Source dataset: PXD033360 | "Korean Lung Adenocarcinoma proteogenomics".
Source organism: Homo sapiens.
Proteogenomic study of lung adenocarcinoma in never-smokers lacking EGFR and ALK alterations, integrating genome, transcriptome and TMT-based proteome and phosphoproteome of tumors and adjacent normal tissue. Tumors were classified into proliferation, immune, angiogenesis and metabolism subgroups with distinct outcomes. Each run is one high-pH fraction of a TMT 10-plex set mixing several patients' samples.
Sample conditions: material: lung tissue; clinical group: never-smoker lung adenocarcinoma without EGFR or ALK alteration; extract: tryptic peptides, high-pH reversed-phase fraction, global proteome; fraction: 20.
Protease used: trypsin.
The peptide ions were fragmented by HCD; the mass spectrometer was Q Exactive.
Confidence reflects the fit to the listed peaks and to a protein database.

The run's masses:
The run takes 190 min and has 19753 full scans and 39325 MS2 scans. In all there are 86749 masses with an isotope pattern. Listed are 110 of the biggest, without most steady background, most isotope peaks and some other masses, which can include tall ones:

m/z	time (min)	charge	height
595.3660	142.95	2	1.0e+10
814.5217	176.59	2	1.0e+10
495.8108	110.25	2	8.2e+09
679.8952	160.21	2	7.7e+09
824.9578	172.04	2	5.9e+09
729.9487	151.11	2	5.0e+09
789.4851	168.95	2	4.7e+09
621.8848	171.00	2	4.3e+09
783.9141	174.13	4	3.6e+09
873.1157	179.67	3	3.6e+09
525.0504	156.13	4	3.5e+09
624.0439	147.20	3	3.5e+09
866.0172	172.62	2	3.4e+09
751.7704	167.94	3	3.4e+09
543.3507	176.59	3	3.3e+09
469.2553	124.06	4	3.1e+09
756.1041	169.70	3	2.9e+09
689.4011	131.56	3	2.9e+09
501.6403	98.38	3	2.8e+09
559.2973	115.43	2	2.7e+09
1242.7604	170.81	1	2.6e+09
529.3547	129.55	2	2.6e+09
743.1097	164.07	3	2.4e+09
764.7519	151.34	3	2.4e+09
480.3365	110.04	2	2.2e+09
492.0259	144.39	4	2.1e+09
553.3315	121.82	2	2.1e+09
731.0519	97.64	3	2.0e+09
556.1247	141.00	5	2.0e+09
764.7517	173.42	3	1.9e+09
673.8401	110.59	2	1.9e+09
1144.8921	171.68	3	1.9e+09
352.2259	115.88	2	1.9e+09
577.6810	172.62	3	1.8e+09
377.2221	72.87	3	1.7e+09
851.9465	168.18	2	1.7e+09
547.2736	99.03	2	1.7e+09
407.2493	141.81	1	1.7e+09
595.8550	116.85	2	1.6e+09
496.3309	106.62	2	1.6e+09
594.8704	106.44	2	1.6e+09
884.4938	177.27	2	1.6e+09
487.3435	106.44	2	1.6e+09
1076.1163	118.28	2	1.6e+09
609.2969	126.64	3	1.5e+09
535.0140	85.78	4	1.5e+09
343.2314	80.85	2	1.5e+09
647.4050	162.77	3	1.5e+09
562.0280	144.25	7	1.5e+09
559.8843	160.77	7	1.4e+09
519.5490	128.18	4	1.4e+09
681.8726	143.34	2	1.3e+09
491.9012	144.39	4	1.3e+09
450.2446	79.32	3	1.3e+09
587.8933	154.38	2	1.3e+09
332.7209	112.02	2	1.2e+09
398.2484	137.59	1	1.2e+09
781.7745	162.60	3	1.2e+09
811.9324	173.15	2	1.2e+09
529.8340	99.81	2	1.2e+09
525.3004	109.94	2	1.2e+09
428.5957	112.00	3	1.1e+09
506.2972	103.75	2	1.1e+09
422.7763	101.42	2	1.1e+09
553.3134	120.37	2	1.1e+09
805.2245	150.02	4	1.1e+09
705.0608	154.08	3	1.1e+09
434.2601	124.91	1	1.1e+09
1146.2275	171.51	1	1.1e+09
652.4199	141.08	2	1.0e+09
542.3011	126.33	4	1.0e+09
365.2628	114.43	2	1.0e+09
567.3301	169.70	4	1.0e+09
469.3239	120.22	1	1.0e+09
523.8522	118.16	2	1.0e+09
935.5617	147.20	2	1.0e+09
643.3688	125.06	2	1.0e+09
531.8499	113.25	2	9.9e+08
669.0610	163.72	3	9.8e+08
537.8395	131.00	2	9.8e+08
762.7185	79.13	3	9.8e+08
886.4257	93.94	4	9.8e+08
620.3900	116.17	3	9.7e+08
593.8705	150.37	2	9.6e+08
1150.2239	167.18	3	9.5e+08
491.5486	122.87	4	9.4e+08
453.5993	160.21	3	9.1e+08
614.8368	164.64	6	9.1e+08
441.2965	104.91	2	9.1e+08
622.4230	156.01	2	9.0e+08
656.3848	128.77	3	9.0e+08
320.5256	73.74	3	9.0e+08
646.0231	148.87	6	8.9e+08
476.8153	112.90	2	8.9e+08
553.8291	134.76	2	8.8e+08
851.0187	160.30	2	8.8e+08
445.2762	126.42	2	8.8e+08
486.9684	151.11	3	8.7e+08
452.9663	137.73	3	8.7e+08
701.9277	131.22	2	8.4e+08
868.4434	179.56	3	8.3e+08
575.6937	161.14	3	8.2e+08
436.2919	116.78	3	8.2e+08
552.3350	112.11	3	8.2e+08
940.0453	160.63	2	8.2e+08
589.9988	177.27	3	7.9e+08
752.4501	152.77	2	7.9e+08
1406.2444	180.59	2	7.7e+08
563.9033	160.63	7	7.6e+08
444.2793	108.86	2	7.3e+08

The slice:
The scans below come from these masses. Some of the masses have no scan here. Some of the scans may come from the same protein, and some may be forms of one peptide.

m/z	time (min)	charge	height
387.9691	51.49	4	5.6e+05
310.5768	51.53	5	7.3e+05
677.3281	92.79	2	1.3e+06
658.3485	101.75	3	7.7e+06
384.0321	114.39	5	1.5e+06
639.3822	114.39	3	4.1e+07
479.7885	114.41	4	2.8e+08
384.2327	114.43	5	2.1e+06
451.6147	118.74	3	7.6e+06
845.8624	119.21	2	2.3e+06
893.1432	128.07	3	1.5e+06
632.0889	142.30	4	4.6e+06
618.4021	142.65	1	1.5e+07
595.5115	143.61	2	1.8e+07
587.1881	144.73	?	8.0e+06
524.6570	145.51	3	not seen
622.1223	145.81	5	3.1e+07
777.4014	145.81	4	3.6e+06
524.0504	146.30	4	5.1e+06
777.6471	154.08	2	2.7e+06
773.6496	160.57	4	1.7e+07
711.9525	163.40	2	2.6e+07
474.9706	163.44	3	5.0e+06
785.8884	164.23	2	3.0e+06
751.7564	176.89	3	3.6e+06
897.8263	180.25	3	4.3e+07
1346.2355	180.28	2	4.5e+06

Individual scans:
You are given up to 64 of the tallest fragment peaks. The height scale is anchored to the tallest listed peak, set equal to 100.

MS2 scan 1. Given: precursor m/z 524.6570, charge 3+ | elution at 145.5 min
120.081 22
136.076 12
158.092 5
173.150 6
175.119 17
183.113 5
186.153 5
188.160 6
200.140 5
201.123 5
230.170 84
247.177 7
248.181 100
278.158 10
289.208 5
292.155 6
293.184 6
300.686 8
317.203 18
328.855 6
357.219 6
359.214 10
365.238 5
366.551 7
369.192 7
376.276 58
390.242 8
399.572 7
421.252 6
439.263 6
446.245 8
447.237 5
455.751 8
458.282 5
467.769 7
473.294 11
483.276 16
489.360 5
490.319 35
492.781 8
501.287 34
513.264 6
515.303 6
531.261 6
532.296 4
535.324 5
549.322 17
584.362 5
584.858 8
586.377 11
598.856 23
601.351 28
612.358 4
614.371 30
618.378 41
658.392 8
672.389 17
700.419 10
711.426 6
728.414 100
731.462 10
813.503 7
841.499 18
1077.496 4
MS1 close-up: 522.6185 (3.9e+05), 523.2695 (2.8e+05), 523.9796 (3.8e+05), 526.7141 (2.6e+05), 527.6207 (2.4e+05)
Labelled peaks: 376.276 y1 +K(tmt) | 490.319 y2 +N | 618.378 y3 +Q | 731.462 y4 +L | 317.203 b1 +(tmt)-S | 501.287 b3 +PS | 614.371 b4 +L | 728.414 b5 +N | 841.499 b6 +L | 601.351 y3-NH3 | 483.276 b3-H2O | 289.208 a1 | 473.294 a3 | 586.377 a4 | 700.419 a5 | 813.503 a6 | 183.113 int. SL-H2O | 201.123 int. SL | 230.170 intact tag
First choice: (tmt)-SPSLNLLQNK(tmt)
Reliability: confident
Protein: Receptor-interacting serine/threonine-protein kinase 2 (RIPK2, O43353)

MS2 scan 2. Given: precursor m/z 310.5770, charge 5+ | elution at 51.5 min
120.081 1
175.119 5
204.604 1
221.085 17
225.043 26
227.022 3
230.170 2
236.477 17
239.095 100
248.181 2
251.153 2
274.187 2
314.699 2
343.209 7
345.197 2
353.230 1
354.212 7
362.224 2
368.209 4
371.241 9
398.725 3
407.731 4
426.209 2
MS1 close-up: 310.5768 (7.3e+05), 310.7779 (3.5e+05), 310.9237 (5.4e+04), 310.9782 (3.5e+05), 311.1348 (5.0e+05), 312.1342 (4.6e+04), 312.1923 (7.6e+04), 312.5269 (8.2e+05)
Labelled peaks: 175.119 y1 +R | 274.187 y2 +V | 371.241 y3 +P | 314.699 y5²⁺ +TR | 343.209 y6²⁺ +G | 407.731 y7²⁺ +E | 345.197 b1 +(tmt)-D | 251.153 b2²⁺ +R | 368.209 b4²⁺ +PH | 353.230 y3-H2O | 354.212 y3-NH3 | 398.725 y7-H2O²⁺ | 230.170 intact tag
First choice: (tmt)-DRPHEGTRPVR
Reliability: confident
Protein: Coronin-1A (CORO1A, P31146)

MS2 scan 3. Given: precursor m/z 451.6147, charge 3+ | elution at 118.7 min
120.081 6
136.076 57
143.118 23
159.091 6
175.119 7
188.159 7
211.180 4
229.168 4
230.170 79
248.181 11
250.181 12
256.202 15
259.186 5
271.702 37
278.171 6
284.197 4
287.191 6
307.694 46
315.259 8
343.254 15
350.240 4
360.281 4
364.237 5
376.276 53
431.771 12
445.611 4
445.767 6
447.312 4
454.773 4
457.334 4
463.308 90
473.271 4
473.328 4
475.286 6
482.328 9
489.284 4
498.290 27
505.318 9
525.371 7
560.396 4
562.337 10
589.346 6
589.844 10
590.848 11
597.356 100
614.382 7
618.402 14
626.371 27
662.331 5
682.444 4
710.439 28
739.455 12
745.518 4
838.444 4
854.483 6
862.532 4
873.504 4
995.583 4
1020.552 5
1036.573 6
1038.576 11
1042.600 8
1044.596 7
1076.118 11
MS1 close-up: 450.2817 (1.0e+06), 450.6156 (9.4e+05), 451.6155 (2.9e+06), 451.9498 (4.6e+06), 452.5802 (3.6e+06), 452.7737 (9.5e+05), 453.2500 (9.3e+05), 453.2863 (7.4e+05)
Labelled peaks: 376.276 y1 +K(tmt) | 463.308 y2 +S | 626.371 y3 +Y | 739.455 y4 +L | 854.483 y5 +D | 343.254 b1 +(tmt)-L | 250.181 b2²⁺ +R | 614.382 b3 +D | 307.694 b3²⁺ | 364.237 b4²⁺ +L | 445.767 b5²⁺ +Y | 489.284 b6²⁺ +S | 482.328 b2-NH3 | 597.356 b3-NH3 | 710.439 b4-NH3 | 873.504 b5-NH3 | 315.259 a1 | 445.611 precursor-H2O³⁺ | 136.076 imm(Y) | 230.170 intact tag
First choice: (tmt)-LRDLYSK(tmt)
Reliability: confident
Protein: Apolipoprotein C-II (APOC2, P02655) (or a close relative)

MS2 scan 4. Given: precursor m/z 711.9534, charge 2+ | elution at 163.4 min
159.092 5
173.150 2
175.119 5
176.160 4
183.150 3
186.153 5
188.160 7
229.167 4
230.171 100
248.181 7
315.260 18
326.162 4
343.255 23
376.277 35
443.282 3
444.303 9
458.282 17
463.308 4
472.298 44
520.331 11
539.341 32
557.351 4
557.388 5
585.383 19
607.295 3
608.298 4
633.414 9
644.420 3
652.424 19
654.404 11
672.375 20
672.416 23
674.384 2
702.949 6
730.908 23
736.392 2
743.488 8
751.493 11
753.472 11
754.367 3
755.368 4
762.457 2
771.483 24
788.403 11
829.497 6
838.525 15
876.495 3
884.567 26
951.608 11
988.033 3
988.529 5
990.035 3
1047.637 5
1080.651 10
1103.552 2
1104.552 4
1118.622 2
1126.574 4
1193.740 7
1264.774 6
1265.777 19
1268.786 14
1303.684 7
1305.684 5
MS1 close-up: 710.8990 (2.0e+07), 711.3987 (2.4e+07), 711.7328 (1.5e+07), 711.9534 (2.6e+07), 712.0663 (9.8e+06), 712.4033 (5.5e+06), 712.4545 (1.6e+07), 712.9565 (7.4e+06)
Labelled peaks: 376.277 y1 +K(tmt) | 539.341 y2 +Y | 652.424 y3 +L | 751.493 y4 +V | 838.525 y5 +S | 951.608 y6 +L | 1080.651 y7 +E | 343.255 b1 +(tmt)-L | 472.298 b2 +E | 585.383 b3 +L | 672.416 b4 +S | 771.483 b5 +V | 884.567 b6 +L | 1047.637 b7 +Y | 654.404 b4-H2O | 753.472 b5-H2O | 315.260 a1 | 444.303 a2 | 557.388 a3 | 644.420 a4 | 743.488 a5 | 702.949 precursor-H2O²⁺ | 230.171 intact tag
First choice: (tmt)-LELSVLYK(tmt)
Reliability: confident
Protein: Ubiquitin thioesterase OTUB1 (OTUB1, Q96FW1)
Likely also present: (tmt)-LDVDWRELNELGSK(tmt), 3+, precursor 711.40. Ions: 458.282 b2 | 463.308 y2 | 520.331 y3 | 557.351 b3 | 633.414 y4 | 672.375 b4 | 762.457 y5 | 876.495 y6 | 1118.622 y8

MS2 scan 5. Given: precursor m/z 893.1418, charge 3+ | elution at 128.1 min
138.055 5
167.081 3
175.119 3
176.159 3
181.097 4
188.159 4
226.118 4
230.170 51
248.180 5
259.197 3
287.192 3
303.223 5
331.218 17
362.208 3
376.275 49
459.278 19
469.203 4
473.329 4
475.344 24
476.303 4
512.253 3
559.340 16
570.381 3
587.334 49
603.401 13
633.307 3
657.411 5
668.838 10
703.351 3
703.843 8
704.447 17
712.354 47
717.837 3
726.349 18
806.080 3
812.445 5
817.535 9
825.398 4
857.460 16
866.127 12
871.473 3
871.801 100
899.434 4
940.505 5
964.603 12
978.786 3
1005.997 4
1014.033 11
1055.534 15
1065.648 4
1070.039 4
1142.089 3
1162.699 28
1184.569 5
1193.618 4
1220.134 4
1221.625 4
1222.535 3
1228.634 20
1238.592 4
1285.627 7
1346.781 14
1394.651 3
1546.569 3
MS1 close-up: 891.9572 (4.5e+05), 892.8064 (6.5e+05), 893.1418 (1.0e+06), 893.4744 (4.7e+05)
Labelled peaks: 376.275 y1 +K(tmt) | 475.344 y2 +V | 603.401 y3 +Q | 704.447 y4 +T | 817.535 y5 +L | 964.603 y6 +F | 1065.648 y7 +T | 1162.699 y8 +P | 1346.781 y10 +PS | 331.218 b1 +(tmt)-T | 459.278 b2 +Q | 587.334 b3 +Q | 812.445 b5 +PQ | 940.505 b6 +Q | 1055.534 b7 +D | 1184.569 b8 +E | 303.223 a1 | 559.340 a3 | 871.801 precursor-CH4SO³⁺ | 226.118 int. QP | 362.208 int. TFL | 469.203 int. PQQD | 230.170 intact tag
First choice: (tmt)-TQQPQQDEM(ox)PSPTFLTQVK(tmt)
Reliability: fairly confident
Protein: Apolipoprotein C-II (APOC2, P02655)

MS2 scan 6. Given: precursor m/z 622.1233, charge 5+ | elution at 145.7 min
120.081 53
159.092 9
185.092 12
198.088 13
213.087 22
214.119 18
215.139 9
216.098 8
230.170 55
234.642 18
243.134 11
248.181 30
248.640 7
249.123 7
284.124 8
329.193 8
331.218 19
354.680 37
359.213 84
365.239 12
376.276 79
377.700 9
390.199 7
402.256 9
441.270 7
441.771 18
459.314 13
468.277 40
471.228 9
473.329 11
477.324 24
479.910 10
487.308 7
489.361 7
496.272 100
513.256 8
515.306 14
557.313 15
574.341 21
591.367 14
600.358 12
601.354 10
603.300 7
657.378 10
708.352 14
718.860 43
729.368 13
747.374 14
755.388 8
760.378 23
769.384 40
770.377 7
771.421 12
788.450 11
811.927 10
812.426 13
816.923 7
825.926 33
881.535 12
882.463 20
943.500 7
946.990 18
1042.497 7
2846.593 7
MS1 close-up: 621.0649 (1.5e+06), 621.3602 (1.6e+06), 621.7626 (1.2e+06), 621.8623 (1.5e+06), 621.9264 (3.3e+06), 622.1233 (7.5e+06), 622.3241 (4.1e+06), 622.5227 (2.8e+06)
Labelled peaks: 376.276 y1 +K(tmt) | 477.324 y2 +T | 591.367 y3 +N | 359.213 b1 +(tmt)-E | 496.272 b2 +H | 248.640 b2²⁺ | 708.352 b4 +PD | 354.680 b4²⁺ | 390.199 b5²⁺ +A | 718.860 b10²⁺ | 769.384 b11²⁺ +T | 513.256 b11³⁺ | 825.926 b12²⁺ +I | 882.463 b13²⁺ +L | 946.990 b14²⁺ +E | 459.314 y2-H2O | 574.341 y3-NH3 | 788.450 y5-CH4SO | 603.300 b8-NH3²⁺ | 760.378 b11-H2O²⁺ | 816.923 b12-H2O²⁺ | 331.218 a1 | 468.277 a2 | 185.092 int. PD-CO | 198.088 int. SQ-H2O | 213.087 int. PD | 215.139 int. TI | 216.098 int. SQ | 243.134 int. LE | 284.124 int. PDA | 120.081 imm(F) | 159.092 imm(W) | 230.170 intact tag
First choice: (tmt)-EHPDAWTRVDTILEFSQNM(ox)NTK(tmt)
Reliability: fairly confident
Protein: Exportin-1 (XPO1, O14980)

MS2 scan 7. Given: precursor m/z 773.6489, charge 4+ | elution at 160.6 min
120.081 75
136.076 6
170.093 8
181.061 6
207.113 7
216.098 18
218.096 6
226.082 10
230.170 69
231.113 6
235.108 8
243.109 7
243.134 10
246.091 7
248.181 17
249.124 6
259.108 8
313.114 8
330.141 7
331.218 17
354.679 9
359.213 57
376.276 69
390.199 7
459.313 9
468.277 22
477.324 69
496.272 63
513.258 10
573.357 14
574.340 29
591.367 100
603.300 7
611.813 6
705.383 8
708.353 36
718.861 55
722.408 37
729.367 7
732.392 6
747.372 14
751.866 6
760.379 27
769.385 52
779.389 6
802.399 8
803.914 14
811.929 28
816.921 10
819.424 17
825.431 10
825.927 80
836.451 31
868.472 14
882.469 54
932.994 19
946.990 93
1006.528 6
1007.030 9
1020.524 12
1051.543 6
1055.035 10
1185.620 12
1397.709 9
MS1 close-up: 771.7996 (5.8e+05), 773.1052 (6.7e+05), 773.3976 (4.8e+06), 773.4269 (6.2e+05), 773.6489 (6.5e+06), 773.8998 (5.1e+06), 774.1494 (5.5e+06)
Labelled peaks: 376.276 y1 +K(tmt) | 477.324 y2 +T | 591.367 y3 +N | 722.408 y4 +M | 836.451 y5 +N | 1051.543 y7 +SQ | 359.213 b1 +(tmt)-E | 496.272 b2 +H | 708.353 b4 +PD | 354.679 b4²⁺ | 779.389 b5 +A | 390.199 b5²⁺ | 611.813 b8²⁺ +WTR | 718.861 b10²⁺ +VD | 769.385 b11²⁺ +T | 513.258 b11³⁺ | 825.927 b12²⁺ +I | 882.469 b13²⁺ +L | 946.990 b14²⁺ +E | 1020.524 b15²⁺ +F | 459.313 y2-H2O | 573.357 y3-H2O | 574.340 y3-NH3 | 705.383 y4-NH3 | 819.424 y5-NH3 | 603.300 b8-NH3²⁺ | 760.379 b11-H2O²⁺ | 816.921 b12-H2O²⁺ | 1055.035 b16-H2O²⁺ | 331.218 a1 | 468.277 a2 | 207.113 int. FS-CO | 216.098 int. SQ | 218.096 int. NM-CO | 235.108 int. FS | 243.109 int. QN | 243.134 int. LE | 246.091 int. NM | 330.141 int. SQN | 120.081 imm(F) | 230.170 intact tag
First choice: (tmt)-EHPDAWTRVDTILEFSQNMNTK(tmt) via the M+1 peak
Reliability: confident
Protein: Exportin-1 (XPO1, O14980)

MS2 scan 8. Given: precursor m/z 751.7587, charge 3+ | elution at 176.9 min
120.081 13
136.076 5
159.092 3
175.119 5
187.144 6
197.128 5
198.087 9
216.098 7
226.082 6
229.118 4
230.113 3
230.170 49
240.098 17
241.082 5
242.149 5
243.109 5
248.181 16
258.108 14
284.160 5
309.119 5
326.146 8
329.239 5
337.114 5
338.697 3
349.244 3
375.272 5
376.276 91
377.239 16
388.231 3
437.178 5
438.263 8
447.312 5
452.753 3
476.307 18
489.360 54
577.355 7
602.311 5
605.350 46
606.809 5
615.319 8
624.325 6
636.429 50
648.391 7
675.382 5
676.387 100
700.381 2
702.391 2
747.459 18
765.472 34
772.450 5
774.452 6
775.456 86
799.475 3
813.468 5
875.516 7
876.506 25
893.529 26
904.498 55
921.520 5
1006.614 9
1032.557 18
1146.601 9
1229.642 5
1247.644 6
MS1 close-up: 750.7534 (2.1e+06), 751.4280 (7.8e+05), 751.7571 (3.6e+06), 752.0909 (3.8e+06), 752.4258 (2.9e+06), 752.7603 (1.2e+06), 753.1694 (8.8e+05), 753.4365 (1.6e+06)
Labelled peaks: 376.276 y1 +K(tmt) | 489.360 y2 +L | 636.429 y3 +F | 765.472 y4 +E | 893.529 y5 +Q | 1006.614 y6 +L | 675.382 y9²⁺ +QNT | 377.239 b1 +(tmt)-F | 476.307 b2 +V | 605.350 b3 +E | 676.387 b4 +A | 775.456 b5 +V | 904.498 b6 +E | 1032.557 b7 +Q | 1146.601 b8 +N | 1247.644 b9 +T | 747.459 y4-H2O | 875.516 y5-H2O | 876.506 y5-NH3 | 438.263 y5-H2O²⁺ | 1229.642 b9-H2O | 349.244 a1 | 577.355 a3 | 648.391 a4 | 198.087 int. NT-H2O | 216.098 int. NT | 229.118 int. VE | 230.113 int. EQ-CO | 240.098 int. EQ-H2O | 242.149 int. LQ | 243.109 int. QN | 258.108 int. EQ | 120.081 imm(F) | 230.170 intact tag
First choice: (tmt)-FVEAVEQNTLQEFLK(tmt)
Reliability: confident
Protein: SH3 domain-binding glutamic acid-rich-like protein 3 (SH3BGRL3, Q9H299)

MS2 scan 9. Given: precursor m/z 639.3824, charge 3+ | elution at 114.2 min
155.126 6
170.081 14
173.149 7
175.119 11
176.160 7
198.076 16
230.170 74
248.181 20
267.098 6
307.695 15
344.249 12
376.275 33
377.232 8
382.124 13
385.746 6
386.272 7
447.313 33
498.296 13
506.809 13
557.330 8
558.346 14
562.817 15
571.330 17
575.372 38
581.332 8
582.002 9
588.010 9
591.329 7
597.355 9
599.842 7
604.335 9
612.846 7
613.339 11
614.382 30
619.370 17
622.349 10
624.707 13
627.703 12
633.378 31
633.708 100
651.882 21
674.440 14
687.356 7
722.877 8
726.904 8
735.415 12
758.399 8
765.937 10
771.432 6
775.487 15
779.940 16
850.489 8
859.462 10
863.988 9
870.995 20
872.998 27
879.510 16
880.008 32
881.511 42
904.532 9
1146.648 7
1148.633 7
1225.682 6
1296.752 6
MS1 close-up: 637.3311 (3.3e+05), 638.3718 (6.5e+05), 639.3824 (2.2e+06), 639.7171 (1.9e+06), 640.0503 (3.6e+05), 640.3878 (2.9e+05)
Labelled peaks: 376.275 y1 +K(tmt) | 447.313 y2 +A | 575.372 y3 +Q | 674.440 y4 +V | 775.487 y5 +T | 904.532 y6 +E | 1146.648 y8 +LE | 651.882 y9²⁺ +R | 765.937 y11²⁺ +LD | 386.272 b1 +(tmt)-R | 614.382 b3 +LD | 307.695 b3²⁺ | 385.746 b4²⁺ +R | 506.809 b6²⁺ +LE | 571.330 b7²⁺ +E | 735.415 b10²⁺ +TVQ | 558.346 y3-NH3 | 597.355 b3-NH3 | 377.232 b4-NH3²⁺ | 498.296 b6-NH3²⁺ | 562.817 b7-NH3²⁺ | 1225.682 b8-NH3 | 612.846 b8-H2O²⁺ | 613.339 b8-NH3²⁺ | 726.904 b10-NH3²⁺ | 633.378 precursor-H2O³⁺ | 633.708 precursor-NH3³⁺ | 230.170 intact tag
First choice: (tmt)-RLDRLEETVQAK(tmt)
Reliability: confident
Protein: Coronin-1A (CORO1A, P31146)

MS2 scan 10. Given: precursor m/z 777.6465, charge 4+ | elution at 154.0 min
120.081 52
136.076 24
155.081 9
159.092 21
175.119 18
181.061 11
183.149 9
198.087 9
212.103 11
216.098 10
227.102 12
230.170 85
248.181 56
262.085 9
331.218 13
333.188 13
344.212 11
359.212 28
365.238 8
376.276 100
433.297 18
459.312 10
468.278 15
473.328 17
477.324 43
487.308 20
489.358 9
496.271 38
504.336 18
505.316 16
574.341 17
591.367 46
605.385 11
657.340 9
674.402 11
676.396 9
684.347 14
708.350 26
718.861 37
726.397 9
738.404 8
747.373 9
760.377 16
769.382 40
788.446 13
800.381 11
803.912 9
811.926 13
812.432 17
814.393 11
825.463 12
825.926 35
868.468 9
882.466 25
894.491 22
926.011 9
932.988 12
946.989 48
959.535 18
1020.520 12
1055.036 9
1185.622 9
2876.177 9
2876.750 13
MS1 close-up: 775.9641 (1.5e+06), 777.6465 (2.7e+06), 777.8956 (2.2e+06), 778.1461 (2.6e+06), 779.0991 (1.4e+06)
Labelled peaks: 376.276 y1 +K(tmt) | 477.324 y2 +T | 591.367 y3 +N | 738.404 y4 +M(ox) | 359.212 b1 +(tmt)-E | 496.271 b2 +H | 708.350 b4 +PD | 718.861 b10²⁺ | 769.382 b11²⁺ +T | 825.926 b12²⁺ +I | 882.466 b13²⁺ +L | 946.989 b14²⁺ +E | 1020.520 b15²⁺ +F | 459.312 y2-H2O | 574.341 y3-NH3 | 674.402 y4-CH4SO | 788.446 y5-CH4SO | 760.377 b11-H2O²⁺ | 1055.036 b16-H2O²⁺ | 331.218 a1 | 468.278 a2 | 198.087 int. SQ-H2O | 216.098 int. SQ | 262.085 int. NM(ox) | 120.081 imm(F) | 159.092 imm(W) | 230.170 intact tag
First choice: (tmt)-EHPDAWTRVDTILEFSQNM(ox)NTK(tmt) via the M+1 peak
Reliability: fairly confident
Protein: Exportin-1 (XPO1, O14980)

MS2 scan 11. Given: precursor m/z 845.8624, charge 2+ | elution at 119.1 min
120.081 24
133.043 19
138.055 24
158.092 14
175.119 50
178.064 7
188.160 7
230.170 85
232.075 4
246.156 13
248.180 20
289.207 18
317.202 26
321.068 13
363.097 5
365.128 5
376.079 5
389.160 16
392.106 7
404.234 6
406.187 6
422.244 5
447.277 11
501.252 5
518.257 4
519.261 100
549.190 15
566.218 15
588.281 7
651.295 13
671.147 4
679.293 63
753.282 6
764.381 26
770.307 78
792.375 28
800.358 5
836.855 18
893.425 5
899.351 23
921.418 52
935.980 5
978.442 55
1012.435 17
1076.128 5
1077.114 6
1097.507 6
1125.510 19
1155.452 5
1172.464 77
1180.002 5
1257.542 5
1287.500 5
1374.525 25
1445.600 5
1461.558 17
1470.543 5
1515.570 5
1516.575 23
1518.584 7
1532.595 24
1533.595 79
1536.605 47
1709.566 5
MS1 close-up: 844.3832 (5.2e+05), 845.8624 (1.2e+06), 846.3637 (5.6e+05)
Labelled peaks: 175.119 y1 +R | 246.156 y2 +A | 406.187 y3 +C(cam) | 566.218 y4 +C(cam) | 770.307 y6 +GF | 899.351 y7 +E | 1012.435 y8 +I | 1172.464 y9 +C(cam) | 1287.500 y10 +D | 1374.525 y11 +S | 317.202 b1 +(tmt)-S | 404.234 b2 +S | 519.261 b3 +D | 679.293 b4 +C(cam) | 792.375 b5 +I | 921.418 b6 +E | 978.442 b7 +G | 1125.510 b8 +F | 158.092 y1-NH3 | 389.160 y3-NH3 | 549.190 y4-NH3 | 753.282 y6-NH3 | 501.252 b3-H2O | 289.207 a1 | 651.295 a4 | 764.381 a5 | 893.425 a6 | 1097.507 a8 | 836.855 precursor-H2O²⁺ | 232.075 int. C(cam)A | 321.068 int. C(cam)C(cam) | 363.097 int. SDC(cam) | 365.128 int. GFC(cam) | 392.106 int. C(cam)C(cam)A | 120.081 imm(F) | 133.043 imm(C(cam)) | 230.170 intact tag
First choice: (tmt)-SSDC(cam)IEGFC(cam)C(cam)AR
Reliability: confident
Protein: Dickkopf-related protein 2 (DKK2, Q9UBU2)

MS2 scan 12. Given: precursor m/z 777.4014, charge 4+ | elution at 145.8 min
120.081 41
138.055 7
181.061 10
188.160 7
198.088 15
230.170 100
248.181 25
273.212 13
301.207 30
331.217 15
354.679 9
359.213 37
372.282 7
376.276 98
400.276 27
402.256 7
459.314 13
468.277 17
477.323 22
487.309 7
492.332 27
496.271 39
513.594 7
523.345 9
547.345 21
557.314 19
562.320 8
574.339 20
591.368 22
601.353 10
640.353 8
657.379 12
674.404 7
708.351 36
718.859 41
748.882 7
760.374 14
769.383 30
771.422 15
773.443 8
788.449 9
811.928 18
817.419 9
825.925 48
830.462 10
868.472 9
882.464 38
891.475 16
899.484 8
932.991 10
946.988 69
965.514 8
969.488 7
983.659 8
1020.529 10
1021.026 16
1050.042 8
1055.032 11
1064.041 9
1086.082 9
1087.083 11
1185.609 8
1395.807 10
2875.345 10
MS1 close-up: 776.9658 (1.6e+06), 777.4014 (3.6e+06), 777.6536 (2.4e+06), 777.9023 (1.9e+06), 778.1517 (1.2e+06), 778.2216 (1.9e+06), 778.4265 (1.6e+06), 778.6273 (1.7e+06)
The same neutral mass as scan 6, in a different charge state and at about the same time. Recurring here: scan 6's b10²⁺, b11²⁺, b12²⁺, b13²⁺, b14²⁺, y1, y2 and y3.
Labelled peaks: 376.276 y1 +K(tmt) | 477.323 y2 +T | 591.368 y3 +N | 1021.026 y15²⁺ | 359.213 b1 +(tmt)-E | 496.271 b2 +H | 708.351 b4 +PD | 354.679 b4²⁺ | 718.859 b10²⁺ | 769.383 b11²⁺ +T | 825.925 b12²⁺ +I | 882.464 b13²⁺ +L | 946.988 b14²⁺ +E | 1020.529 b15²⁺ +F | 1064.041 b16²⁺ +S | 459.314 y2-H2O | 574.339 y3-NH3 | 674.404 y4-CH4SO | 788.449 y5-CH4SO | 760.374 b11-H2O²⁺ | 817.419 b12-NH3²⁺ | 1055.032 b16-H2O²⁺ | 331.217 a1 | 468.277 a2 | 120.081 imm(F) | 230.170 intact tag
First choice: (tmt)-EHPDAWTRVDTILEFSQNM(ox)NTK(tmt)
Reliability: fairly confident
Protein: Exportin-1 (XPO1, O14980)

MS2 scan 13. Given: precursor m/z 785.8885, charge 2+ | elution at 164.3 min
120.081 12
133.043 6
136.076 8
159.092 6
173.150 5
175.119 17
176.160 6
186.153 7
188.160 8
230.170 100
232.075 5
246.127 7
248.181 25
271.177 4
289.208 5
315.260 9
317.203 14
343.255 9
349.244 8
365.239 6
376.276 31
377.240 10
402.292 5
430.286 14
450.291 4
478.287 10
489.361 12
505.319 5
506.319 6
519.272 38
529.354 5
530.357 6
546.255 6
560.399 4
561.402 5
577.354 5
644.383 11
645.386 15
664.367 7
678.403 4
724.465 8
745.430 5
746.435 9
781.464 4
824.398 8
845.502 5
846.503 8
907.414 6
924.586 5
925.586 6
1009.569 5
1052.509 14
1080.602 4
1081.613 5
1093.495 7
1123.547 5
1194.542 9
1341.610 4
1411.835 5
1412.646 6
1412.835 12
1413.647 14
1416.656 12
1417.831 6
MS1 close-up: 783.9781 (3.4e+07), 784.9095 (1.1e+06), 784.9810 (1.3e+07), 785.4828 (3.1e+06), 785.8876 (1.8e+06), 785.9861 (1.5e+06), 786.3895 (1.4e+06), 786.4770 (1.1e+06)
Labelled peaks: 175.119 y1 +R | 519.272 y4 +AC(cam)I | 907.414 y7 +C(cam)LD | 1093.495 y8 +W | 1194.542 y9 +T | 377.240 b1 +(tmt)-F | 478.287 b2 +T | 664.367 b3 +W | 824.398 b4 +C(cam) | 1052.509 b6 +LD | 1123.547 b7 +A | 271.177 y2-NH3 | 349.244 a1 | 450.291 a2 | 120.081 imm(F) | 133.043 imm(C(cam)) | 159.092 imm(W) | 230.170 intact tag
First choice: (tmt)-FTWC(cam)LDAC(cam)IR
Reliability: confident
Protein: Negative elongation factor B (NELFB, Q8WX92)

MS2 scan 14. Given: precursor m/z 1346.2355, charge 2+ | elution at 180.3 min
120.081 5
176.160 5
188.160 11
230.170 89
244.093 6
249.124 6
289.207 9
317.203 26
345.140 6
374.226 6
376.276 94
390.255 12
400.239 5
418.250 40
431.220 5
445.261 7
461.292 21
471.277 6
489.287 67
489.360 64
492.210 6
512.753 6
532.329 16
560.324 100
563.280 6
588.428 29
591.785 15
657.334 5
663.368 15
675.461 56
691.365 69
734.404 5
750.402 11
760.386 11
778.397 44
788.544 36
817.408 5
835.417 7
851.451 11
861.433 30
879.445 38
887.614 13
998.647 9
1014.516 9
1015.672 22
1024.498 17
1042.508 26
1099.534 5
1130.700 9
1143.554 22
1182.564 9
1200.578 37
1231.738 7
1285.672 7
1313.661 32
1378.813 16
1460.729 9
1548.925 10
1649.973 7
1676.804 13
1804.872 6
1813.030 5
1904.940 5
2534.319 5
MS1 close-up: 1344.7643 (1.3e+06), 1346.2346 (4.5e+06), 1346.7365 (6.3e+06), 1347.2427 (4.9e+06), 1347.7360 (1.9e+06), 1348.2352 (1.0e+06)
Labelled peaks: 376.276 y1 +K(tmt) | 489.360 y2 +L | 588.428 y3 +V | 675.461 y4 +S | 788.544 y5 +L | 887.614 y6 +V | 1015.672 y7 +Q | 1130.700 y8 +D | 1231.738 y9 +T | 1378.813 y10 +F | 1548.925 y12 +GI | 1649.973 y13 +T | 1813.030 y14 +Y | 317.203 b1 +(tmt)-S | 418.250 b2 +T | 489.287 b3 +A | 560.324 b4 +A | 691.365 b5 +M | 778.397 b6 +S | 879.445 b7 +T | 1042.508 b8 +Y | 1143.554 b9 +T | 1200.578 b10 +G | 1313.661 b11 +I | 1460.729 b12 +F | 1676.804 b14 +TD | 1804.872 b15 +Q | 998.647 y7-NH3 | 400.239 b2-H2O | 471.277 b3-H2O | 760.386 b6-H2O | 861.433 b7-H2O | 1024.498 b8-H2O | 1182.564 b10-H2O | 289.207 a1 | 390.255 a2 | 461.292 a3 | 532.329 a4 | 663.368 a5 | 750.402 a6 | 851.451 a7 | 1014.516 a8 | 1285.672 a11 | 244.093 int. DQ | 249.124 int. FT | 345.140 int. TDQ | 492.210 int. FTDQ | 120.081 imm(F) | 230.170 intact tag
First choice: (tmt)-STAAMSTYTGIFTDQVLSVLK(tmt)
Reliability: confident
Protein: Apolipoprotein C-II (APOC2, P02655)

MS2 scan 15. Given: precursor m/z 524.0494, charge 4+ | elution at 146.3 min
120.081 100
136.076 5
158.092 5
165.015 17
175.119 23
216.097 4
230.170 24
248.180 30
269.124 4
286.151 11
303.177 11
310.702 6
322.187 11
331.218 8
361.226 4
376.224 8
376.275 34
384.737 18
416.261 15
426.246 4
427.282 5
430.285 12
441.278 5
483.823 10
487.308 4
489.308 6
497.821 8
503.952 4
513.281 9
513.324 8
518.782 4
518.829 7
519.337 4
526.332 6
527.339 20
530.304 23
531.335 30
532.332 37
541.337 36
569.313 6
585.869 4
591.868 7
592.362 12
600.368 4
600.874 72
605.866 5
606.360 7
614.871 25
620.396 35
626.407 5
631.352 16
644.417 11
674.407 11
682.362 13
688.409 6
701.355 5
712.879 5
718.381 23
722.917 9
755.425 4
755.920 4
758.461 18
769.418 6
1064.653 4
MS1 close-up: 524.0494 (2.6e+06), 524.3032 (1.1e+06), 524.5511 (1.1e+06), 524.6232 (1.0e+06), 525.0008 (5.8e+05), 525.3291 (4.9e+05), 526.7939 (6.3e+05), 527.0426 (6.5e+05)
Labelled peaks: 175.119 y1 +R | 303.177 y2 +Q | 416.261 y3 +L | 530.304 y4 +N | 631.352 y5 +T | 718.381 y6 +S | 384.737 b4²⁺ | 441.278 b5²⁺ +I | 497.821 b6²⁺ +L | 541.337 b7²⁺ +S | 361.226 b7³⁺ | 614.871 b8²⁺ +F | 688.409 b9²⁺ +F | 158.092 y1-NH3 | 286.151 y2-NH3 | 513.281 y4-NH3 | 701.355 y6-NH3 | 376.224 b4-NH3²⁺ | 489.308 b6-NH3²⁺ | 532.332 b7-H2O²⁺ | 605.866 b8-H2O²⁺ | 606.360 b8-NH3²⁺ | 722.917 b10-H2O²⁺ | 216.097 int. TN | 120.081 imm(F) | 230.170 intact tag
First choice: (tmt)-RRPEILSFFSTNLQR
Reliability: confident
Protein: Integrator complex subunit 1 (INTS1, Q8N201)

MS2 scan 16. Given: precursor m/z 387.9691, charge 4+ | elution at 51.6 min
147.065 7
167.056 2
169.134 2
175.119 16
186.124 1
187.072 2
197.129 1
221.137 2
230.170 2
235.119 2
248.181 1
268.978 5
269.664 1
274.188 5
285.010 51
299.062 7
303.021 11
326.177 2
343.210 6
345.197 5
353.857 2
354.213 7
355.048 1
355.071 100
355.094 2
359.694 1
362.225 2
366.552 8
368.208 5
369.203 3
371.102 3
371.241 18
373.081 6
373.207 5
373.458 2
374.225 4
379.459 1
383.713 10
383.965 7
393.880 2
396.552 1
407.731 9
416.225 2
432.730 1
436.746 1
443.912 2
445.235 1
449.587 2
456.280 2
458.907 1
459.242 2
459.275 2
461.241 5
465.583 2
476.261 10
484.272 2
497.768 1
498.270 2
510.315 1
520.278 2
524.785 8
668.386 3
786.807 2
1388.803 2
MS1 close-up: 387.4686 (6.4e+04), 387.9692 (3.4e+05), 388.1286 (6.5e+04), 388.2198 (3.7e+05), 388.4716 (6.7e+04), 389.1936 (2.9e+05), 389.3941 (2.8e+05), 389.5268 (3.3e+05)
The same neutral mass as scan 2, in a different charge state and at about the same time. Recurring here: scan 2's b1, b4²⁺, y1, y2, y3, y6²⁺ and y7²⁺.
Labelled peaks: 175.119 y1 +R | 274.188 y2 +V | 371.241 y3 +P | 186.124 y3²⁺ | 343.210 y6²⁺ +GTR | 407.731 y7²⁺ +E | 476.261 y8²⁺ +H | 524.785 y9²⁺ +P | 345.197 b1 +(tmt)-D | 368.208 b4²⁺ +RPH | 432.730 b5²⁺ +E | 461.241 b6²⁺ +G | 354.213 y3-NH3 | 510.315 y4-NH3 | 668.386 y6-NH3 | 484.272 b2-NH3 | 359.694 b4-NH3²⁺ | 383.713 precursor-NH3⁴⁺ | 230.170 intact tag | 383.965 precursor-NH3⁴⁺ M+1
First choice: (tmt)-DRPHEGTRPVR
Reliability: confident
Protein: Coronin-1A (CORO1A, P31146)

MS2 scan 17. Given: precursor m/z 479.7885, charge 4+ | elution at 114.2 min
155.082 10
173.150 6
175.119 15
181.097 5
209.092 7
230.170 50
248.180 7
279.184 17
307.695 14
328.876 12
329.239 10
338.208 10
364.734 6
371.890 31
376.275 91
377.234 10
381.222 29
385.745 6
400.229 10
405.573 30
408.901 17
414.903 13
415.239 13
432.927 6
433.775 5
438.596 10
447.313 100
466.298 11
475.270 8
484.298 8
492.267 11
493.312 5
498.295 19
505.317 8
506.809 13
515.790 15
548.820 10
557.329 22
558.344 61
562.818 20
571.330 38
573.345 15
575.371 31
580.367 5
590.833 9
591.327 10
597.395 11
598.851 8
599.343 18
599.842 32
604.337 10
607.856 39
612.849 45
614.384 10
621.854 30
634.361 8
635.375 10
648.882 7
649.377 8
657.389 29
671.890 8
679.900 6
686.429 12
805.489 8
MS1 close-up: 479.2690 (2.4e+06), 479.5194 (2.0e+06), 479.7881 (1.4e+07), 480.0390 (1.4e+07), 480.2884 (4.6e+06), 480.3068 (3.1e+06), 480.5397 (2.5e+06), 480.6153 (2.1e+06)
Same neutral mass as scan 9, at another charge and at about the same time. Recurring here: that scan's b3, b3²⁺, b4²⁺, b6²⁺, b7²⁺, y1, y2 and y3.
Labelled peaks: 376.275 y1 +K(tmt) | 447.313 y2 +A | 575.371 y3 +Q | 614.384 b3 +(tmt)-RLD | 307.695 b3²⁺ | 385.745 b4²⁺ +R | 506.809 b6²⁺ +LE | 338.208 b6³⁺ | 571.330 b7²⁺ +E | 381.222 b7³⁺ | 621.854 b8²⁺ +T | 414.903 b8³⁺ | 558.344 y3-NH3 | 377.234 b4-NH3²⁺ | 433.775 b5-NH3²⁺ | 498.295 b6-NH3²⁺ | 562.818 b7-NH3²⁺ | 612.849 b8-H2O²⁺ | 230.170 intact tag | 415.239 b8³⁺ M+1
First choice: (tmt)-RLDRLEETVQAK(tmt)
Reliability: confident
Protein: Coronin-1A (CORO1A, P31146)

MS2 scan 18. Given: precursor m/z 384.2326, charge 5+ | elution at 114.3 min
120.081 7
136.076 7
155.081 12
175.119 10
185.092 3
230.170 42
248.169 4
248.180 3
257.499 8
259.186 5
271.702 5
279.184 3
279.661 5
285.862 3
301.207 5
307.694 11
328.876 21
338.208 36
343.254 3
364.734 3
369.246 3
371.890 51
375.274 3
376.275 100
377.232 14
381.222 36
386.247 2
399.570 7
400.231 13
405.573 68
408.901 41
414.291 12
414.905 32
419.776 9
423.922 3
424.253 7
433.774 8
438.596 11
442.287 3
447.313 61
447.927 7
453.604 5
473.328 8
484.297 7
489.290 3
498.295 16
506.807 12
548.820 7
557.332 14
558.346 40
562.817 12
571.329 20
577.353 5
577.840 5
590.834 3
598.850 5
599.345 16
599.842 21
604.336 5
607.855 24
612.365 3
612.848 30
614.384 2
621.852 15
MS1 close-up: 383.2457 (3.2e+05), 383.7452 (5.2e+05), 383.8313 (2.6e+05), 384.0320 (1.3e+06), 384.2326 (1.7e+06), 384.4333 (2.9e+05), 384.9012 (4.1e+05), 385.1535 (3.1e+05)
Labelled peaks: 376.275 y1 +K(tmt) | 447.313 y2 +A | 614.384 b3 +(tmt)-RLD | 307.694 b3²⁺ | 257.499 b4³⁺ +R | 442.287 b5²⁺ +L | 506.807 b6²⁺ +E | 338.208 b6³⁺ | 571.329 b7²⁺ +E | 381.222 b7³⁺ | 621.852 b8²⁺ +T | 414.905 b8³⁺ | 447.927 b9³⁺ +V | 558.346 y3-NH3 | 377.232 b4-NH3²⁺ | 433.774 b5-NH3²⁺ | 498.295 b6-NH3²⁺ | 562.817 b7-NH3²⁺ | 612.848 b8-H2O²⁺ | 230.170 intact tag
First choice: (tmt)-RLDRLEETVQAK(tmt) via the M+1 peak
Reliability: confident
Protein: Coronin-1A (CORO1A, P31146)

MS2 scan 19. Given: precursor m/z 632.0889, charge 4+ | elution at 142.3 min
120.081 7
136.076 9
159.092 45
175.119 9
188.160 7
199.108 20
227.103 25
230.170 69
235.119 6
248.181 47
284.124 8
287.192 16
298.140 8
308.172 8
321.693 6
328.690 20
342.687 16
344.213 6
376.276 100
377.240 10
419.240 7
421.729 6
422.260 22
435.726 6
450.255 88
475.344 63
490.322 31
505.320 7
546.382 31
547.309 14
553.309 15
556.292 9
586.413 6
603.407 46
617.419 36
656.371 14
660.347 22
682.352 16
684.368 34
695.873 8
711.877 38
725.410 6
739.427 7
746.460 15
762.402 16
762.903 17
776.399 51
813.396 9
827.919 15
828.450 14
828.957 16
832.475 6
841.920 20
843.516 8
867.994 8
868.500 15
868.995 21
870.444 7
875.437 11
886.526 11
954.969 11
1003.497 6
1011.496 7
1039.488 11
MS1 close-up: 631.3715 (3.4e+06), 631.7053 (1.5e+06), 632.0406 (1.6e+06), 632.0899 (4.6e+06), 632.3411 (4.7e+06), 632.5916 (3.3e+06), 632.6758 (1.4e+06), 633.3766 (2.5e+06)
Labelled peaks: 376.276 y1 +K(tmt) | 475.344 y2 +V | 546.382 y3 +A | 617.419 y4 +A | 746.460 y5 +E | 843.516 y6 +P | 422.260 y6²⁺ | 828.450 y13²⁺ | 660.347 y15³⁺ +HW | 287.192 b1 +(tmt)-G | 450.255 b2 +Y | 547.309 b3 +P | 684.368 b4 +H | 342.687 b4²⁺ | 870.444 b5 +W | 435.726 b5²⁺ | 711.877 b10²⁺ | 776.399 b11²⁺ +E | 841.920 b12²⁺ +M | 954.969 b14²⁺ +PE | 656.371 a4 | 199.108 int. PE-CO | 227.103 int. PE | 235.119 int. PH | 298.140 int. PEA | 553.309 int. PARID | 682.352 int. PARIDE | 136.076 imm(Y) | 159.092 imm(W) | 230.170 intact tag | 828.957 y13²⁺ M+1
First choice: (tmt)-GYPHWPARIDEMPEAAVK(tmt)
Reliability: confident
Protein: Hepatoma-derived growth factor (HDGF, P51858)

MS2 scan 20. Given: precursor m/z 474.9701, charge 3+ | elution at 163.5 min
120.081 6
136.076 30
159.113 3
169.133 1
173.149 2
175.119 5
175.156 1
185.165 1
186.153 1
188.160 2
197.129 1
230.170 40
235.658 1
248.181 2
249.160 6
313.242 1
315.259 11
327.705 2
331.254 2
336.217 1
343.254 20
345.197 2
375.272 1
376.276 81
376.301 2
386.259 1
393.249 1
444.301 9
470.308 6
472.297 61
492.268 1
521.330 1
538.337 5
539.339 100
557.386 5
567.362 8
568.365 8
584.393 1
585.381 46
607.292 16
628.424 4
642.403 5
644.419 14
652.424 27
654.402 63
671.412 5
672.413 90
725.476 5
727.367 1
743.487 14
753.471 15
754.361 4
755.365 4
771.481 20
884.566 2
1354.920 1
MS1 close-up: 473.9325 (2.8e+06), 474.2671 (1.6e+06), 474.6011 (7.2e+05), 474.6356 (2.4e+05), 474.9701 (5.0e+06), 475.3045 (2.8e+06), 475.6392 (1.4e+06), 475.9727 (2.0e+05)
Same neutral mass as scan 4, at another charge and at about the same time. The peaks in common include that scan's b2, b3, b4, b5, b6, y1, y2 and y3.
Labelled peaks: 376.276 y1 +K(tmt) | 539.339 y2 +Y | 652.424 y3 +L | 343.254 b1 +(tmt)-L | 472.297 b2 +E | 585.381 b3 +L | 672.413 b4 +S | 771.481 b5 +V | 884.566 b6 +L | 521.330 y2-H2O | 654.402 b4-H2O | 753.471 b5-H2O | 315.259 a1 | 444.301 a2 | 557.386 a3 | 644.419 a4 | 743.487 a5 | 136.076 imm(Y) | 230.170 intact tag
First choice: (tmt)-LELSVLYK(tmt)
Reliability: confident
Protein: Ubiquitin thioesterase OTUB1 (OTUB1, Q96FW1)
Likely also present: (tmt)-DFDFVPPVVR, 3+, precursor 473.93. Ions: 175.119 y1 | 470.308 y4 | 492.268 b2 | 567.362 y5 | 607.292 b3 | 754.361 b4

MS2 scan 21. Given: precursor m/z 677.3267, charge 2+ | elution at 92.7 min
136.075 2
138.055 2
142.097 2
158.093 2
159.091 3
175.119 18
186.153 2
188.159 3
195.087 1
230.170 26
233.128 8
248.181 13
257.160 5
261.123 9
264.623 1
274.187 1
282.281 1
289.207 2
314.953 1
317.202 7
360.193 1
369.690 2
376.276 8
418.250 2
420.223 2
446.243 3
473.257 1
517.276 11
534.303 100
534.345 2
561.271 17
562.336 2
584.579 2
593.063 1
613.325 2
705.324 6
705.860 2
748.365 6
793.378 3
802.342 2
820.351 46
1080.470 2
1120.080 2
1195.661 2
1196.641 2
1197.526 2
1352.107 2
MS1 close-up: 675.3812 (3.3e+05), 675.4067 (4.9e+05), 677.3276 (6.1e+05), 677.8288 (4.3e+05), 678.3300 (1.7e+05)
Labelled peaks: 175.119 y1 +R | 274.187 y2 +V | 534.303 y4 +PY | 793.378 y7 +GSD | 317.202 b1 +(tmt)-S | 446.243 b2 +E | 561.271 b3 +D | 705.324 b5 +GS | 820.351 b6 +D | 1080.470 b8 +PY | 158.093 y1-NH3 | 257.160 y2-NH3 | 420.223 y3-NH3 | 517.276 y4-NH3 | 802.342 b6-H2O | 289.207 a1 | 418.250 a2 | 233.128 int. PY-CO | 261.123 int. PY | 360.193 int. PYV | 136.075 imm(Y) | 230.170 intact tag
First choice: (tmt)-SEDGSDPYVR
Reliability: confident
Protein: Extended synaptotagmin-2 (ESYT2, A0FGR8)

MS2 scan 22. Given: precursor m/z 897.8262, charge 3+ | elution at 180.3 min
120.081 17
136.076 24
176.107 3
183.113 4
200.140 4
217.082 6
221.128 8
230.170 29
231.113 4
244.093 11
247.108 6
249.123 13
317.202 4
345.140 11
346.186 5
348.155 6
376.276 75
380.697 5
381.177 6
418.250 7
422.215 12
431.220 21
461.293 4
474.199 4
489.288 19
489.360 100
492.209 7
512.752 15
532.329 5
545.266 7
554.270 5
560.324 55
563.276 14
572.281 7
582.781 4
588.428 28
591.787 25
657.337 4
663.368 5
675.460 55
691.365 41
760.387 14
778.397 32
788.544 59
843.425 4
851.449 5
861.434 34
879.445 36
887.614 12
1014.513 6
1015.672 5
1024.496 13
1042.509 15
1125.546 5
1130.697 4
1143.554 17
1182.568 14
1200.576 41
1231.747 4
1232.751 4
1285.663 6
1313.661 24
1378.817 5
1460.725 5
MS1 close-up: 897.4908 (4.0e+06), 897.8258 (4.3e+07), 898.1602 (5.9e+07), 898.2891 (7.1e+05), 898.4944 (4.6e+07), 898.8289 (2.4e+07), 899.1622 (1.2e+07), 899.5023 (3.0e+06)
The same neutral mass as scan 14, at another charge and at about the same time. The peaks in common include that scan's y3, y4, y5, y6, y7, y8, y9 and y10.
Labelled peaks: 376.276 y1 +K(tmt) | 489.360 y2 +L | 588.428 y3 +V | 675.460 y4 +S | 788.544 y5 +L | 887.614 y6 +V | 1015.672 y7 +Q | 1130.697 y8 +D | 1231.747 y9 +T | 1378.817 y10 +F | 317.202 b1 +(tmt)-S | 418.250 b2 +T | 489.288 b3 +A | 560.324 b4 +A | 691.365 b5 +M | 778.397 b6 +S | 879.445 b7 +T | 1042.509 b8 +Y | 1143.554 b9 +T | 1200.576 b10 +G | 1313.661 b11 +I | 1460.725 b12 +F | 760.387 b6-H2O | 861.434 b7-H2O | 1024.496 b8-H2O | 1125.546 b9-H2O | 1182.568 b10-H2O | 461.293 a3 | 532.329 a4 | 663.368 a5 | 851.449 a7 | 1014.513 a8 | 1285.663 a11 | 217.082 int. TD | 221.128 int. FT-CO | 231.113 int. FT-H2O | 244.093 int. DQ | 249.123 int. FT | 345.140 int. TDQ | 492.209 int. FTDQ | 120.081 imm(F) | 136.076 imm(Y) | 230.170 intact tag | 1232.751 y9 M+1
First choice: (tmt)-STAAMSTYTGIFTDQVLSVLK(tmt)
Reliability: confident
Protein: Apolipoprotein C-II (APOC2, P02655)

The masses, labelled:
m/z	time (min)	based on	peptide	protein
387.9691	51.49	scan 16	(tmt)-DRPHEGTRPVR	CORO1A
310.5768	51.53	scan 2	(tmt)-DRPHEGTRPVR	CORO1A
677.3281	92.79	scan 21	(tmt)-SEDGSDPYVR	ESYT2
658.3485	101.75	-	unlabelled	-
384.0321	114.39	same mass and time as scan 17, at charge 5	(tmt)-RLDRLEETVQAK(tmt)	CORO1A
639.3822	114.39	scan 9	(tmt)-RLDRLEETVQAK(tmt)	CORO1A
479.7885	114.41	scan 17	(tmt)-RLDRLEETVQAK(tmt)	CORO1A
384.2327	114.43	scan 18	(tmt)-RLDRLEETVQAK(tmt) via the M+1 peak	CORO1A
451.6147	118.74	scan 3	(tmt)-LRDLYSK(tmt)	APOC2 (or a close relative)
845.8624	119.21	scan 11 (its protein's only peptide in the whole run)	(tmt)-SSDC(cam)IEGFC(cam)C(cam)AR	DKK2 (rests on one peptide)
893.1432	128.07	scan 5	(tmt)-TQQPQQDEM(ox)PSPTFLTQVK(tmt)	APOC2
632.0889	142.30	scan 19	(tmt)-GYPHWPARIDEMPEAAVK(tmt)	HDGF
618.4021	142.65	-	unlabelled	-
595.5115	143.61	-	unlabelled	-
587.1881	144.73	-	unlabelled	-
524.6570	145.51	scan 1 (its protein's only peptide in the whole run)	(tmt)-SPSLNLLQNK(tmt)	RIPK2 (rests on one peptide)
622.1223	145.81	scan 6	(tmt)-EHPDAWTRVDTILEFSQNM(ox)NTK(tmt)	XPO1
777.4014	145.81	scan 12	(tmt)-EHPDAWTRVDTILEFSQNM(ox)NTK(tmt)	XPO1
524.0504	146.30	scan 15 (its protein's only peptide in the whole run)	(tmt)-RRPEILSFFSTNLQR	INTS1 (rests on one peptide)
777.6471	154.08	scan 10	(tmt)-EHPDAWTRVDTILEFSQNM(ox)NTK(tmt) via the M+1 peak	XPO1
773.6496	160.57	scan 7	(tmt)-EHPDAWTRVDTILEFSQNMNTK(tmt) via the M+1 peak	XPO1
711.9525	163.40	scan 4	(tmt)-LELSVLYK(tmt)	OTUB1
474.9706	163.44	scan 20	(tmt)-LELSVLYK(tmt)	OTUB1
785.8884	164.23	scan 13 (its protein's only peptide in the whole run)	(tmt)-FTWC(cam)LDAC(cam)IR	NELFB (rests on one peptide)
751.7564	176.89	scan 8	(tmt)-FVEAVEQNTLQEFLK(tmt)	SH3BGRL3
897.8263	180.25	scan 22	(tmt)-STAAMSTYTGIFTDQVLSVLK(tmt)	APOC2
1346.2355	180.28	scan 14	(tmt)-STAAMSTYTGIFTDQVLSVLK(tmt)	APOC2

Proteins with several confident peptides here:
- Scans 2, 9, 16, 17 and 18: 2 peptides of Coronin-1A (CORO1A, P31146). These scans cover residues 215-225 and 450-461 of its 461 residues.
- Scans 3, 5, 14 and 22: 3 peptides of Apolipoprotein C-II (APOC2, P02655). These scans cover residues 23-41 and 71-98 of its 101 residues. 1 of the peptides could also come from a close relative.